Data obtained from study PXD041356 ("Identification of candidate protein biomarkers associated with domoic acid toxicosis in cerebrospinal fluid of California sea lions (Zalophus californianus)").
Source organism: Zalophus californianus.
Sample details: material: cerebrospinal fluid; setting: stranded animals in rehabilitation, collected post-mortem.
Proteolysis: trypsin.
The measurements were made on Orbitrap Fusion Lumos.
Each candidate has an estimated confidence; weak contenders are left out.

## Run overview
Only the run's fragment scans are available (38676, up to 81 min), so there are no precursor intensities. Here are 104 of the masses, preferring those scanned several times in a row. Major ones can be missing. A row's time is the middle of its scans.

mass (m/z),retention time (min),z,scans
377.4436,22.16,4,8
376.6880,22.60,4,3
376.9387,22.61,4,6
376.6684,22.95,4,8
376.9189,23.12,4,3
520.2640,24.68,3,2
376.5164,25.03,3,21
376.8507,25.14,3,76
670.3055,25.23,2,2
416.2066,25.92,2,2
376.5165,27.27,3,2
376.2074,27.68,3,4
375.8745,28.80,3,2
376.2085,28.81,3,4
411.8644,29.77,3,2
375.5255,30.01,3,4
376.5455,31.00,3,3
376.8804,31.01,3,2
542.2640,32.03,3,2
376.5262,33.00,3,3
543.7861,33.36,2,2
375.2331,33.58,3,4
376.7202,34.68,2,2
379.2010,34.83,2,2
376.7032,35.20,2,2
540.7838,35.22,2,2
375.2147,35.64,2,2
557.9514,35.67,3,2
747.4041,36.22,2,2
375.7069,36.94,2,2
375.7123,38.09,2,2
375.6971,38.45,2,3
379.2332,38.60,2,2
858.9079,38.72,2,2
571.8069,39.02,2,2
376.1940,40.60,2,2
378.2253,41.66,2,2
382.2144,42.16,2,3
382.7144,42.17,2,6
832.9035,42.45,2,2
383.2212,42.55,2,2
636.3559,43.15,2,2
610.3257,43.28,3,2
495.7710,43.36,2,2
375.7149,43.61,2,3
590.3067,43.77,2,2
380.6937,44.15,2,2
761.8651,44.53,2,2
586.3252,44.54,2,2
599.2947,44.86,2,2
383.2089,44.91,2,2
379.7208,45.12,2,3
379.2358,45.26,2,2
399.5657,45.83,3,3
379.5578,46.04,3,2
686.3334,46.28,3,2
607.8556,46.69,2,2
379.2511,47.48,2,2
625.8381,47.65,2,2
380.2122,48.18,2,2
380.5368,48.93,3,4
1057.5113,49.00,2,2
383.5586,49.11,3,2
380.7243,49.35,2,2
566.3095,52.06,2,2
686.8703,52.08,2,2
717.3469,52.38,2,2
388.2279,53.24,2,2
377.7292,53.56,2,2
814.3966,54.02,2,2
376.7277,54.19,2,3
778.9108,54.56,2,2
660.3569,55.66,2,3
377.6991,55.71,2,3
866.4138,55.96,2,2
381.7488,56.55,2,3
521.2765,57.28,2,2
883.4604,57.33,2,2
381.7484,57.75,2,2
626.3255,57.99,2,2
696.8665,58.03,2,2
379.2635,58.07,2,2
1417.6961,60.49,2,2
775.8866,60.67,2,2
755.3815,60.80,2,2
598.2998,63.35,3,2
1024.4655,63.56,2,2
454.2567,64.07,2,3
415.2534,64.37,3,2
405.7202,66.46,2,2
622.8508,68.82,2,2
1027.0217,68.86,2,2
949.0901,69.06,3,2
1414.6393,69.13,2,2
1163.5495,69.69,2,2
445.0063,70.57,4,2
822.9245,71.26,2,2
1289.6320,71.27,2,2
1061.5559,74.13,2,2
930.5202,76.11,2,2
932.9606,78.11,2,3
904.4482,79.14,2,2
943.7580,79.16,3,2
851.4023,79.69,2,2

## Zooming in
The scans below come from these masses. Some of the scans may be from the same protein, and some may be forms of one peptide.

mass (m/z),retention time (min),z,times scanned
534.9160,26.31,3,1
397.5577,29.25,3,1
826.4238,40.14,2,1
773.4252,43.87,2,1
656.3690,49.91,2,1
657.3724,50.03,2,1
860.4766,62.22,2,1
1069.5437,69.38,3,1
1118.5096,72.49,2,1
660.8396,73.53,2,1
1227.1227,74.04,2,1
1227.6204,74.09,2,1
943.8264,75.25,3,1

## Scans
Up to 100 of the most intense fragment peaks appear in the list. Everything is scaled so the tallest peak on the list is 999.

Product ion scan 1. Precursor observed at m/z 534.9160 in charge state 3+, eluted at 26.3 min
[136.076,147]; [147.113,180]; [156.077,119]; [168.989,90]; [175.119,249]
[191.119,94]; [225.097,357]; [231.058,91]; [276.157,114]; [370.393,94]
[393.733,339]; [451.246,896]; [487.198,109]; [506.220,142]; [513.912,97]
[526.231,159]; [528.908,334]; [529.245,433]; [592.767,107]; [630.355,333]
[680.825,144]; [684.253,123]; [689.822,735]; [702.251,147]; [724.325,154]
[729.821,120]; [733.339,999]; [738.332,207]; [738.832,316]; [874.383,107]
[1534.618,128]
Match: HSSGSMDDRPSLSAR
Certainty: high
From: Small G protein signaling modulator 1 isoform X1 (SGSM1, A0A6J2BLK0)
Ion assignments:
mz,ion
175.119,y1
225.097,b2
393.733,y7(2+)
451.246,y8(2+)
487.198,b9(2+)
528.908,precursor-H2O(3+)
529.245,precursor-H2O(3+) 13C
630.355,y6
689.822,y13(2+)
702.251,b7
733.339,y14(2+)

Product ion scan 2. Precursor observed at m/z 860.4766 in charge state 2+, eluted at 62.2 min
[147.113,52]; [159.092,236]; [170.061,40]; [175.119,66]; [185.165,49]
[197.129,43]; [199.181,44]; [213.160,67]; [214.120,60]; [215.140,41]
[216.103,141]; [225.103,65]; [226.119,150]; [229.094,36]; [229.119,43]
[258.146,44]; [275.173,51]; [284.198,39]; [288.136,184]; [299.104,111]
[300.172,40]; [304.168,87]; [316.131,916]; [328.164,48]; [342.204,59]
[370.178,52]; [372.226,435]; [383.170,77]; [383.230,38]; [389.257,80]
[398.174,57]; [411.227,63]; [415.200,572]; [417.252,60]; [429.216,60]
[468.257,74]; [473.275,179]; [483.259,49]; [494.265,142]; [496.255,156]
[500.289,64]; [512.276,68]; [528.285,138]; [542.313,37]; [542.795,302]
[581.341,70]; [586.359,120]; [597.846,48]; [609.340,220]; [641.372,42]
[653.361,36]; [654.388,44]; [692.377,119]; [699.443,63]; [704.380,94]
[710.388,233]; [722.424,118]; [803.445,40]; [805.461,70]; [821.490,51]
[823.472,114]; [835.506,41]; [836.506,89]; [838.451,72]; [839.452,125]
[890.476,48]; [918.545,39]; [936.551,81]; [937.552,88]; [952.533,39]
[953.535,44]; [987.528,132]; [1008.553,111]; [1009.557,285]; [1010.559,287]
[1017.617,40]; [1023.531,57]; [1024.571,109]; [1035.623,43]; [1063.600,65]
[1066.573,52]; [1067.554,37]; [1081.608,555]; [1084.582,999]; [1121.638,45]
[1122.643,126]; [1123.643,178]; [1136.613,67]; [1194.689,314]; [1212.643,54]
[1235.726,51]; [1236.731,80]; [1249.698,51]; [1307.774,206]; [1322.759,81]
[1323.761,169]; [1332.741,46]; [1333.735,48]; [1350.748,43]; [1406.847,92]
Match: no confident match

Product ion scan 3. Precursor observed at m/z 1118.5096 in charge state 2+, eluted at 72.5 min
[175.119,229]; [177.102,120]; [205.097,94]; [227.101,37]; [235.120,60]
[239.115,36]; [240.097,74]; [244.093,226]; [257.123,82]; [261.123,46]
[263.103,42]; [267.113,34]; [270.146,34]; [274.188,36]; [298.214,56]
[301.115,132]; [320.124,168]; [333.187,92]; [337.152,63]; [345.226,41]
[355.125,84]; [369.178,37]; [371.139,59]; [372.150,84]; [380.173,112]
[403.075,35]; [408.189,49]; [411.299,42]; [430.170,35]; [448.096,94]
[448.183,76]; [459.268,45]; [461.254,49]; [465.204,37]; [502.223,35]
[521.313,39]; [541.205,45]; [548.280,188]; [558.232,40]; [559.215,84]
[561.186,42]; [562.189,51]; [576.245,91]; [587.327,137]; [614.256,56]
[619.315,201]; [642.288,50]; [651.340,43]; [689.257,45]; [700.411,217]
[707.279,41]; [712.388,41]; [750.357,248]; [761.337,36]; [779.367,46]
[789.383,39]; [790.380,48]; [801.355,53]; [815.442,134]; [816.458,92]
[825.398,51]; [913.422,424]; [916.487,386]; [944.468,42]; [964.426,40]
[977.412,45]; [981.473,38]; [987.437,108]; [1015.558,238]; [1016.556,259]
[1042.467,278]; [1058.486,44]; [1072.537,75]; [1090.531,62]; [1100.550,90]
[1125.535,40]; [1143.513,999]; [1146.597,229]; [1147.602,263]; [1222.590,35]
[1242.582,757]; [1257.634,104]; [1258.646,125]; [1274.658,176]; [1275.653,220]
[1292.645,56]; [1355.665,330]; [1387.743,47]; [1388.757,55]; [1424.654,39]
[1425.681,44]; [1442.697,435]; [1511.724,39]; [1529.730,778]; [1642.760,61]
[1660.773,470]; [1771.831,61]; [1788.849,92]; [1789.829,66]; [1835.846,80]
Match: GFDQQMSSLVTEYMASQGTR
Certainty: very high
From: thioredoxin-disulfide reductase (NADPH) (TXNRD2, A0A6J2BJD4)
Ion assignments:
mz,ion
175.119,y1
177.102,a2
205.097,b2
244.093,int DQ
257.123,int QQ
263.103,int FD
320.124,b3
333.187,y3
372.150,int DQQ
430.170,b4-H2O
448.183,b4
548.280,y5
558.232,b5-H2O
559.215,b5-NH3
576.245,b5
619.315,y6
707.279,b6
750.357,y7
913.422,y8
977.412,b9-NH3
1042.467,y9
1143.513,y10
1242.582,y11
1355.665,y12
1425.681,y13-NH3
1442.697,y13
1511.724,y14-H2O
1529.730,y14
1642.760,y15-H2O
1660.773,y15
1788.849,y16

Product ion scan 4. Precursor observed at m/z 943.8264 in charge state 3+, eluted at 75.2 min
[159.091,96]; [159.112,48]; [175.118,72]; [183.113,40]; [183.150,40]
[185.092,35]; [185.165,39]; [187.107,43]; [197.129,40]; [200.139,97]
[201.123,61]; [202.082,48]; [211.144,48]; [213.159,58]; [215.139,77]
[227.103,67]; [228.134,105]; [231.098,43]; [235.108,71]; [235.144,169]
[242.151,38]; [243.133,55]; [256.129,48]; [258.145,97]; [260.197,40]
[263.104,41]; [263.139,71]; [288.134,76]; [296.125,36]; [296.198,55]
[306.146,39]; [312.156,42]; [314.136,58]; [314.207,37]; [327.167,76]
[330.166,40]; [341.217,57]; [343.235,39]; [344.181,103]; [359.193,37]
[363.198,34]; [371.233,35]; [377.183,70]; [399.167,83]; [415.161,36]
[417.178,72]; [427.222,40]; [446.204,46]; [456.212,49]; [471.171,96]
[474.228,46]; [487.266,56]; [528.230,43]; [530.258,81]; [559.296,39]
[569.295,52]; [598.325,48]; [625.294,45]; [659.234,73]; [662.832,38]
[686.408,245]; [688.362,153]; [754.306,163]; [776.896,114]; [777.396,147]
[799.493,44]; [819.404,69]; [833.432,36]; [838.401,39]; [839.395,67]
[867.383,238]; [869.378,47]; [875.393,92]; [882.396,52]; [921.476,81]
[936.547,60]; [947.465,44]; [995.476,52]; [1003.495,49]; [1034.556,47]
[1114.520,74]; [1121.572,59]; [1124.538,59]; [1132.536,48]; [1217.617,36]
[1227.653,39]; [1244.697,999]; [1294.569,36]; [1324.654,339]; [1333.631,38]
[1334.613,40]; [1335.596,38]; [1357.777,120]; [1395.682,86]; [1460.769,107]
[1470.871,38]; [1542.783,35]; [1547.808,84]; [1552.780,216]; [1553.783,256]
Match: YVNSLSELSGLIPMDC[Carbamidomethyl]IHIPESIIK with an M+1 precursor
Certainty: high
From: Protein prune homolog 2 (PRUNE2, A0A6J2EPI6)
Ion assignments:
mz,ion
235.144,a2
260.197,y2
263.139,b2
377.183,b3
446.204,b4-H2O
686.408,y6
776.896,y13(2+)
777.396,y13(2+) 13C
799.493,y7
833.432,y14(2+)
936.547,y8
1552.780,y13
1553.783,y13 13C

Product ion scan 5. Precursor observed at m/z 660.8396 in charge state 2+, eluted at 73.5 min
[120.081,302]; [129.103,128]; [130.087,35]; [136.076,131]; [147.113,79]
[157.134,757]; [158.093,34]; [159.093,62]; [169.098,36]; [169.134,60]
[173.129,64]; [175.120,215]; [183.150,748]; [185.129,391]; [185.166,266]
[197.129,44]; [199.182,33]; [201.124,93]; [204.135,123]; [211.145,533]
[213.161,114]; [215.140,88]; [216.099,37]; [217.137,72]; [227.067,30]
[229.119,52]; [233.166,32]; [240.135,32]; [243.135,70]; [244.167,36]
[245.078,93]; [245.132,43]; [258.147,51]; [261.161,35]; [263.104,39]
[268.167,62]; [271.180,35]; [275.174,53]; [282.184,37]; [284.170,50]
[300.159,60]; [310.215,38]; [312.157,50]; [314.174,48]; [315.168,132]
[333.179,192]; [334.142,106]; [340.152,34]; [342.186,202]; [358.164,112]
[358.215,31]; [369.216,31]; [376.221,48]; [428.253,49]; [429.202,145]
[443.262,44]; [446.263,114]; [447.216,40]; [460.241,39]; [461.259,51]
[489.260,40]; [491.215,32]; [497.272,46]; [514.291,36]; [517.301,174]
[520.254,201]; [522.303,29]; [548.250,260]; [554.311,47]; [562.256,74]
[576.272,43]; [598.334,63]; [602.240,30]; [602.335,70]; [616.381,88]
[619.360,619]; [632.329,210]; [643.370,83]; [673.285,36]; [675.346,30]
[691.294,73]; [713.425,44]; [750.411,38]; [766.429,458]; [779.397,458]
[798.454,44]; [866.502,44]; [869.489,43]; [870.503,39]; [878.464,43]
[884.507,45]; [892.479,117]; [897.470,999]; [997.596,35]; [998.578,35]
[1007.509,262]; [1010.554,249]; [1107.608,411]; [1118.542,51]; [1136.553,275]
Match: ALEDIFDAIEGK
Certainty: very high
From: Carnitine O-palmitoyltransferase 2, mitochondrial (CPT2, A0A6J2BFH6)
Ion assignments:
mz,ion
120.081,Imm-F
129.103,y1-H2O
130.087,y1-NH3
147.113,y1
157.134,a2
185.129,b2
204.135,y2
300.159,int DAI
314.174,b3
315.168,y3-H2O
333.179,y3
334.142,int FDA
340.152,int LED-H2O
358.164,int LED
428.253,y4-H2O
429.202,b4
446.263,y4
491.215,int DIFD
517.301,y5
632.329,y6
779.397,y7
892.479,y8
1007.509,y9
1118.542,y10-H2O
1136.553,y10
Probable second peptide in the scan: VLPIMFPALYR (2+, m/z 660.38): y1 175.120, b2 213.161, b3 310.215, y4 522.303, y5 619.360, y6 766.429, y7 897.470, y8 1010.554, y9 1107.608

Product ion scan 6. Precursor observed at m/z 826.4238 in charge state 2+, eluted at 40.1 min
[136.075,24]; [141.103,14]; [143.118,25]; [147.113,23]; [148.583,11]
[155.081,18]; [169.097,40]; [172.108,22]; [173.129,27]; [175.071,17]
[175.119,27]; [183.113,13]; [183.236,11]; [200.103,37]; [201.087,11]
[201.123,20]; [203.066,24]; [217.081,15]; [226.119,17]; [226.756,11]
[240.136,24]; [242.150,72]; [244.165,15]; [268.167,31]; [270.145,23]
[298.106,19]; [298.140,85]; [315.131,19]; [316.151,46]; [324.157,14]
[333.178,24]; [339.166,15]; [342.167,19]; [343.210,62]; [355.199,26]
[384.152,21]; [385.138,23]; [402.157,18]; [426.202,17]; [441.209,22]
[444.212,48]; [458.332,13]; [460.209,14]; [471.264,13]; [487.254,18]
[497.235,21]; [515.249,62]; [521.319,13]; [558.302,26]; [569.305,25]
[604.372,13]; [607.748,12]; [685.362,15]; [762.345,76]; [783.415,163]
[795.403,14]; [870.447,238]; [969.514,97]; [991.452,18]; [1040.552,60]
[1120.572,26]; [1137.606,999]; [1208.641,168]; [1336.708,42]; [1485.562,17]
Match: DSIQAPAVSPQSQPAR
Certainty: very high
From: Carnitine O-palmitoyltransferase 2, mitochondrial (CPT2, A0A6J2BFH6)
Ion assignments:
mz,ion
141.103,int AP-CO
169.097,int AP
172.108,int QA-CO
173.129,int SI-CO
175.071,a2
175.119,y1
183.113,int SI-H2O
200.103,int QA
201.123,int SI
203.066,b2
226.119,int PQ
240.136,int APA
242.150,int IQ
268.167,int PAV
298.140,b3-H2O
316.151,b3
343.210,y3
355.199,int PAVS
426.202,b4-H2O
441.209,int PQSQ
444.212,b4
471.264,y4
487.254,a5
497.235,b5-H2O
515.249,b5
558.302,y5
569.305,y11(2+)
783.415,y7
870.447,y8
969.514,y9
1040.552,y10
1120.572,y11-NH3
1137.606,y11
1208.641,y12
1336.708,y13

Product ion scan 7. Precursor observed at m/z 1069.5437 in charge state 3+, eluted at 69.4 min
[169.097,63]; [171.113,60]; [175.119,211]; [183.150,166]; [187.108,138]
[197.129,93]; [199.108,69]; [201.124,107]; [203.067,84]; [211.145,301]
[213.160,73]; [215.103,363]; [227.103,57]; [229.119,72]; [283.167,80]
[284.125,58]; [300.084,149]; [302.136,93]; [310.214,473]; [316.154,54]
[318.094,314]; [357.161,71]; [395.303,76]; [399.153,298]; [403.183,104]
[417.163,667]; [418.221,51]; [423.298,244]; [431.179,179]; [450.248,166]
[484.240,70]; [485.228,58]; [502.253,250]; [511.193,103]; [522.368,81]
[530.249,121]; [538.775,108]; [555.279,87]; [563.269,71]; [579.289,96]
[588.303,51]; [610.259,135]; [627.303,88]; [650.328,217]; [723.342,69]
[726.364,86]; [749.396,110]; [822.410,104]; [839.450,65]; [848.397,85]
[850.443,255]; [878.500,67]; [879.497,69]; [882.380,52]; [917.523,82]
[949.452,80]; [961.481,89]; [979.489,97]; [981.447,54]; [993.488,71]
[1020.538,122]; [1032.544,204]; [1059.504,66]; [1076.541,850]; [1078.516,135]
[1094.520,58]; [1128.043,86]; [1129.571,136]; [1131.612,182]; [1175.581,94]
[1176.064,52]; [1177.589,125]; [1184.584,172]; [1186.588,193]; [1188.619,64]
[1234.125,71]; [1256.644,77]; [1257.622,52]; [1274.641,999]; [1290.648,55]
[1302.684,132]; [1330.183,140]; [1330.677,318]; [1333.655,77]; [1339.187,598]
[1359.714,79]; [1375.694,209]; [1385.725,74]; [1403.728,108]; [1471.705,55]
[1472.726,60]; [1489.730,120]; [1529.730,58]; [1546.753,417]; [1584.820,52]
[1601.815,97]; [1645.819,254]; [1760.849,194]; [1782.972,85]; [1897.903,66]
Match: VDSDIPLVLVSGNHDVGNTPTPETVAEFQR
Certainty: very high
From: Serine/threonine-protein phosphatase CPPED1 (CPPED1, A0A6J2ESZ4)
Ion assignments:
mz,ion
171.113,int VA
175.119,y1
183.150,int IP-CO
187.108,a2
199.108,int TP
201.124,int TV
203.067,int DS
211.145,int IP
213.160,int LV
215.103,b2
227.103,int PE
229.119,int DI
284.125,b3-H2O
300.084,int DSD-H2O
302.136,b3
310.214,int PLV
316.154,int SDI
318.094,int DSD
399.153,b4-H2O
417.163,b4
423.298,int IPLV
431.179,int DSDI
450.248,y3
502.253,a5
522.368,int PLVLV
530.249,b5
538.775,y9(2+)
579.289,y4
627.303,b6
650.328,y5
749.396,y6
839.450,b8
850.443,y7
949.452,y17(2+)
961.481,y8-H2O
979.489,y8
1059.504,y9-NH3
1076.541,y9
1078.516,y20(2+)
1128.043,y21(2+)
1175.581,y22-H2O(2+)
1176.064,y22-NH3(2+)
1177.589,y10
1184.584,y22(2+)
1234.125,y23(2+)
1256.644,y11-H2O
1257.622,y11-NH3
1274.641,y11
1290.648,y24(2+)
1330.183,y25-H2O(2+)
1330.677,y25-NH3(2+)
1339.187,y25(2+)
1375.694,y12
1489.730,y13
1529.730,y14-NH3
1546.753,y14
1645.819,y15
1760.849,y16
1897.903,y17

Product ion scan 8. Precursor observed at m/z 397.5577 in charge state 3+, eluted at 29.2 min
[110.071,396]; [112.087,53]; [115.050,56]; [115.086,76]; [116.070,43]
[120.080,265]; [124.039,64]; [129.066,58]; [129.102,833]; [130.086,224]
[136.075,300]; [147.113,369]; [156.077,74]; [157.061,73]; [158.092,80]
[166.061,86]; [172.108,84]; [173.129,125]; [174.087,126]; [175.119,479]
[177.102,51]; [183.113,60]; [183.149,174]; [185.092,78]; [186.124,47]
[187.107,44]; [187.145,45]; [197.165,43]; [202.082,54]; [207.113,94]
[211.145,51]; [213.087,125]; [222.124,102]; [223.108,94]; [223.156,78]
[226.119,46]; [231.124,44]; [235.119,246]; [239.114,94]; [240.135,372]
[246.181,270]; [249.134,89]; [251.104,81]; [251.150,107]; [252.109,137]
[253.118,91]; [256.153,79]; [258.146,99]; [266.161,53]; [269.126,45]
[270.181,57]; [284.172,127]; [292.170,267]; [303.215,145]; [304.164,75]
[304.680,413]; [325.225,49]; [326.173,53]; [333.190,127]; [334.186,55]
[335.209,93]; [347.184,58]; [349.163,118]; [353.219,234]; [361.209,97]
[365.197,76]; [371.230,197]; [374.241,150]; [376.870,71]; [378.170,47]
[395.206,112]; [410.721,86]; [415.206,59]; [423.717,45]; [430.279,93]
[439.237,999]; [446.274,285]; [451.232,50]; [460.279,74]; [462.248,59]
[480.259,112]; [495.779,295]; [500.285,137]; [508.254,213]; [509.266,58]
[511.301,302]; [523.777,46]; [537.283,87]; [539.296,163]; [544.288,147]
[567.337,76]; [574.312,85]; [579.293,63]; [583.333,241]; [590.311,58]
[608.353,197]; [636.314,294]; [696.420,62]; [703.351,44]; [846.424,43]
Match: EKIPDPHNLK
Certainty: very high
From: Oxaloacetate tautomerase FAHD1, mitochondrial (FAHD1, A0A6J2EGU9)
Ion assignments:
mz,ion
110.071,Imm-H
129.102,y1-H2O
130.086,y1-NH3
147.113,y1
240.135,b2-H2O
256.153,y4(2+)
258.146,b2
304.680,y5(2+)
326.173,int IPD
349.163,int PHN
353.219,b3-H2O
365.197,int HNL
371.230,b3
374.241,y3
410.721,y7(2+)
462.248,int PHNL
511.301,y4
608.353,y5

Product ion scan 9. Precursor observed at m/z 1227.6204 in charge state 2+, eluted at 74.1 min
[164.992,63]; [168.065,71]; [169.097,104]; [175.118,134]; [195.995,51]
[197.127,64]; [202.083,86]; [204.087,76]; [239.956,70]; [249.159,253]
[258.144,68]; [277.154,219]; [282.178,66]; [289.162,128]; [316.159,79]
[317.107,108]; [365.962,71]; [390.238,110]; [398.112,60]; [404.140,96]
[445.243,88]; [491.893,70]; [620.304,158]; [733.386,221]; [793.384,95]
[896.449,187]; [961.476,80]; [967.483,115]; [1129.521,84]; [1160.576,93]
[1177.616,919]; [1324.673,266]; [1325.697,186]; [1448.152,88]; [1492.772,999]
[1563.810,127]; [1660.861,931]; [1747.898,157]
Match: YILSDNSPAPAFPLAYLTTENR with an M+1 precursor
Certainty: moderate
Not ruled out: YILSDN[Deamidated]SPAPAFPLAYLTTENR [very low]
From: Carnitine O-palmitoyltransferase 2, mitochondrial (CPT2, A0A6J2BFH6)
Ion assignments, taking the likeliest candidate:
mz,ion
169.097,int PA
175.118,y1
202.083,int NS
249.159,a2
277.154,b2
282.178,int PLA
289.162,y2
317.107,int SDN
390.238,b3
404.140,int SDNS
445.243,int PLAY
620.304,y5
733.386,y6
793.384,b7
896.449,y7
961.476,b9
967.483,y8
1160.576,y10-NH3
1177.616,y10
1324.673,y11
1492.772,y13
1563.810,y14
1660.861,y15
1747.898,y16

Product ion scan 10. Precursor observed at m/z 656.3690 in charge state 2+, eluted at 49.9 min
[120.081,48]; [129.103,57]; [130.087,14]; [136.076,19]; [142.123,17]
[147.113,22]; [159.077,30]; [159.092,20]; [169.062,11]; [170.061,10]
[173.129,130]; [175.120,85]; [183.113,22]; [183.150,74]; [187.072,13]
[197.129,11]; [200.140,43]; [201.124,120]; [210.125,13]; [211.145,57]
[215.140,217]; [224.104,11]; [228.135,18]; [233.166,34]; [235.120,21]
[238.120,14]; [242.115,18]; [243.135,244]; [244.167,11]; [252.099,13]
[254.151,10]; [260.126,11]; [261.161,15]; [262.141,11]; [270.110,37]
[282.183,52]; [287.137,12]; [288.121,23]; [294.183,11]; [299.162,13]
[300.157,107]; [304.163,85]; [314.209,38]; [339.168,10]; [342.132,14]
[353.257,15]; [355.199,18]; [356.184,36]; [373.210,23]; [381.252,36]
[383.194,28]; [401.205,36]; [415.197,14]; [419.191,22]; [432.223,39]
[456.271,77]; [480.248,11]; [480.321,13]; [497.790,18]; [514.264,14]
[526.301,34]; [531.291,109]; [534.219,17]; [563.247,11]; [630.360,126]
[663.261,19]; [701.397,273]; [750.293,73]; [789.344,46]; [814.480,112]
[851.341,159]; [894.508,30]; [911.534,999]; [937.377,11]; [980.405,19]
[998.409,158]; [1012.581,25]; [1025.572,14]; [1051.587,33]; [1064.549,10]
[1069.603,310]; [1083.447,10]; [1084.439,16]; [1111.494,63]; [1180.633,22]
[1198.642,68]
Match: IEGTPLAVVQER
Certainty: very high
From: NADH dehydrogenase [ubiquinone] 1 beta subcomplex subunit 3 (NDUFB3, A0A6J2CQM8)
Ion assignments:
mz,ion
159.077,int GT
169.062,int EG-H2O
175.120,y1
183.150,int PL-CO
187.072,int EG
200.140,int VQ-CO
211.145,int PL
215.140,a2
228.135,int VQ
243.135,b2
270.110,int EGT-H2O
282.183,int PLA
287.137,y2-NH3
288.121,int EGT
300.157,b3
304.163,y2
373.210,a4
381.252,int PLAV
383.194,b4-H2O
401.205,b4
415.197,y3-NH3
432.223,y3
456.271,y8(2+)
480.248,b5-H2O
480.321,int PLAVV
497.790,y9-H2O(2+)
514.264,y4-NH3
526.301,y10-H2O(2+)
531.291,y4
630.360,y5
701.397,y6
814.480,y7
894.508,y8-NH3
911.534,y8
1012.581,y9
1051.587,y10-H2O
1069.603,y10
1180.633,y11-H2O
1198.642,y11

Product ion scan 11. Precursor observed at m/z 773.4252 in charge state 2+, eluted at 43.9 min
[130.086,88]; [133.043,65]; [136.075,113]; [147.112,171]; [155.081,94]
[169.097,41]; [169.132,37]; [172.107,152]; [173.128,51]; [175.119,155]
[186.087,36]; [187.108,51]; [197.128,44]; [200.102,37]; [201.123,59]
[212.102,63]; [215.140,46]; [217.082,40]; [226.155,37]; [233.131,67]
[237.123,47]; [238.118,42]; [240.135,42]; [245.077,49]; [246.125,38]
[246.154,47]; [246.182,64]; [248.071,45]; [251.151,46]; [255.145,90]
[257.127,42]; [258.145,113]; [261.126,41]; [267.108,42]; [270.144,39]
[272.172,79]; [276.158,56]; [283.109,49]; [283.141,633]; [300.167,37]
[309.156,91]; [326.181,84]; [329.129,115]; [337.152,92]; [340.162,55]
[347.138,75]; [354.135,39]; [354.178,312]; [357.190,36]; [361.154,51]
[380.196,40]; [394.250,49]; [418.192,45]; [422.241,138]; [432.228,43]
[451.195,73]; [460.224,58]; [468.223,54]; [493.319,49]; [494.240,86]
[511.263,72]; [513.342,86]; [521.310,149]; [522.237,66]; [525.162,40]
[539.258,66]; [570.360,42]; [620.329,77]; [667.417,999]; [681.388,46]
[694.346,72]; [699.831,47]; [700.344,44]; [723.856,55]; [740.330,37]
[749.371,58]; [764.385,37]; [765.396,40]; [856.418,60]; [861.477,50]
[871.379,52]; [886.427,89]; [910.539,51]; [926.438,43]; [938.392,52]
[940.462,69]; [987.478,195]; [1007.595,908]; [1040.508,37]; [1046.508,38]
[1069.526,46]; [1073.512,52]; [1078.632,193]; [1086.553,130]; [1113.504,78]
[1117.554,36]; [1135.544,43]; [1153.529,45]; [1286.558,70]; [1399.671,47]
Match: GGAPGQAPGSVPGPGLVK
Certainty: very high
From: Dynactin subunit 1 (DCTN1, A0A6J2FEN6)
Ion assignments:
mz,ion
130.086,y1-NH3
147.112,y1
186.087,b3
212.102,int GPG
246.182,y2
255.145,a4
257.127,int GQA
283.141,b4
309.156,int PGPG
340.162,b5
354.178,int APGQ
422.241,int PGPGL
451.195,b6-NH3
468.223,b6
511.263,a7
513.342,y5
521.310,int PGPGLV
522.237,b7-NH3
539.258,b7
570.360,y6
667.417,y7
910.539,y10
1007.595,y11
1078.632,y12

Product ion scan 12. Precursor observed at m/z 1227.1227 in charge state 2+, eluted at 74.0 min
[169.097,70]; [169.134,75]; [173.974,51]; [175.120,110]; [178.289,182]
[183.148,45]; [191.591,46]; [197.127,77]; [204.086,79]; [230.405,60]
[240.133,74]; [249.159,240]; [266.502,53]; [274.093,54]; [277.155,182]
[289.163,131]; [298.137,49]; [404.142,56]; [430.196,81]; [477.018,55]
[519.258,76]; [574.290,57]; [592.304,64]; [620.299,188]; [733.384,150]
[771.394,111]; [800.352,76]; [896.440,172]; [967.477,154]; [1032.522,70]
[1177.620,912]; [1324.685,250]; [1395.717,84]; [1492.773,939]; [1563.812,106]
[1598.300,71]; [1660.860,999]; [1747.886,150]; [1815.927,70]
Match: YILSDNSPAPAFPLAYLTTENR
Certainty: very high
From: Carnitine O-palmitoyltransferase 2, mitochondrial (CPT2, A0A6J2BFH6)
Ion assignments:
mz,ion
169.097,int PA
175.120,y1
240.133,int APA
249.159,a2
277.155,b2
289.163,y2
404.142,int SDNS
519.258,y4
574.290,b5-H2O
592.304,b5
620.299,y5
733.384,y6
896.440,y7
967.477,y8
1032.522,y19(2+)
1177.620,y10
1324.685,y11
1395.717,y12
1492.773,y13
1563.812,y14
1660.860,y15
1747.886,y16
1815.927,b17-H2O

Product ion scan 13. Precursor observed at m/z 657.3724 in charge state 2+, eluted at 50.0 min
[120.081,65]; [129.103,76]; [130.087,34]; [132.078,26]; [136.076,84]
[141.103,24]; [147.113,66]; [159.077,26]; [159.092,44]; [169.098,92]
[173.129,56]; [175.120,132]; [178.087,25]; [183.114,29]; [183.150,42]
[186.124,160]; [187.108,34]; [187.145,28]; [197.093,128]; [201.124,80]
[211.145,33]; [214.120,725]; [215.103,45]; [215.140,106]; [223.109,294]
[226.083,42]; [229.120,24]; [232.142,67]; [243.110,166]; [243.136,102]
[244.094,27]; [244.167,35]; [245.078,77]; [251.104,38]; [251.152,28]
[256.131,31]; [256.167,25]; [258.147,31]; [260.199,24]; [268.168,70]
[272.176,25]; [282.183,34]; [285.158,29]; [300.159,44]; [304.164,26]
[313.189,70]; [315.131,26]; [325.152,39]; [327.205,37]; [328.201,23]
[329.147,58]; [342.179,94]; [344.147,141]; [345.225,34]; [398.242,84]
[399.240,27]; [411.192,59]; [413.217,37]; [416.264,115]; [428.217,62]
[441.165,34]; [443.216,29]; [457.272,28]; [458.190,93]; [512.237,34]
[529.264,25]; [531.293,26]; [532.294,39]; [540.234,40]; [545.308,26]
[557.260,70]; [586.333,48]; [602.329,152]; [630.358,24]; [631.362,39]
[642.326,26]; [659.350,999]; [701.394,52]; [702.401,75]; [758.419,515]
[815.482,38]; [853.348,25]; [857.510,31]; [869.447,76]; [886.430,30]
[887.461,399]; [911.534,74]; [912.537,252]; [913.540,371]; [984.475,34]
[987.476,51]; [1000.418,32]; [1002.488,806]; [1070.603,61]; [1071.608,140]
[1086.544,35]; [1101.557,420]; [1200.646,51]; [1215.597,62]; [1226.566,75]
Match: IEGTPLAVVQER with an M+2 precursor
Certainty: moderate
From: NADH dehydrogenase [ubiquinone] 1 beta subcomplex subunit 3 (NDUFB3, A0A6J2CQM8), if the peptide is right
Ion assignments:
mz,ion
175.120,y1
215.140,a2
243.136,b2
300.159,b3
304.164,y2
399.240,y7-NH3(2+)
531.293,y4
532.294,y4 13C
630.358,y5
631.362,y5 13C
701.394,y6
702.401,y6 13C
911.534,y8
912.537,y8 13C
913.540,y8 13C2

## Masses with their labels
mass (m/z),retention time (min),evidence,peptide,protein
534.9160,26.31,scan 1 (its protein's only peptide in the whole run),HSSGSMDDRPSLSAR,SGSM1 (rests on one peptide)
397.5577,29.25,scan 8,EKIPDPHNLK,FAHD1
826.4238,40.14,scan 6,DSIQAPAVSPQSQPAR,CPT2
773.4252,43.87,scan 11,GGAPGQAPGSVPGPGLVK,DCTN1
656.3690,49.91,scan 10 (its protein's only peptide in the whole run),IEGTPLAVVQER,NDUFB3 (rests on one peptide)
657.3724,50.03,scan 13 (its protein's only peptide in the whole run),IEGTPLAVVQER with an M+2 precursor (uncertain),"NDUFB3, if the peptide is right (rests on one peptide)"
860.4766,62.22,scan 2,unlabelled,-
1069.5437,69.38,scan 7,VDSDIPLVLVSGNHDVGNTPTPETVAEFQR,CPPED1
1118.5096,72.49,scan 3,GFDQQMSSLVTEYMASQGTR,TXNRD2
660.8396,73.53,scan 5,ALEDIFDAIEGK,CPT2
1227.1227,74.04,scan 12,YILSDNSPAPAFPLAYLTTENR,CPT2
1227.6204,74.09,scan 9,YILSDNSPAPAFPLAYLTTENR with an M+1 precursor (uncertain),CPT2
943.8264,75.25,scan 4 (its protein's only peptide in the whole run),YVNSLSELSGLIPMDC[Carbamidomethyl]IHIPESIIK with an M+1 precursor,PRUNE2 (rests on one peptide)

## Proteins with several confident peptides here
- Scans 5, 6, 9 and 12: 3 peptides of Carnitine O-palmitoyltransferase 2, mitochondrial (CPT2, A0A6J2BFH6). These scans cover residues 276-297, 391-406 and 644-655 of its 659 residues.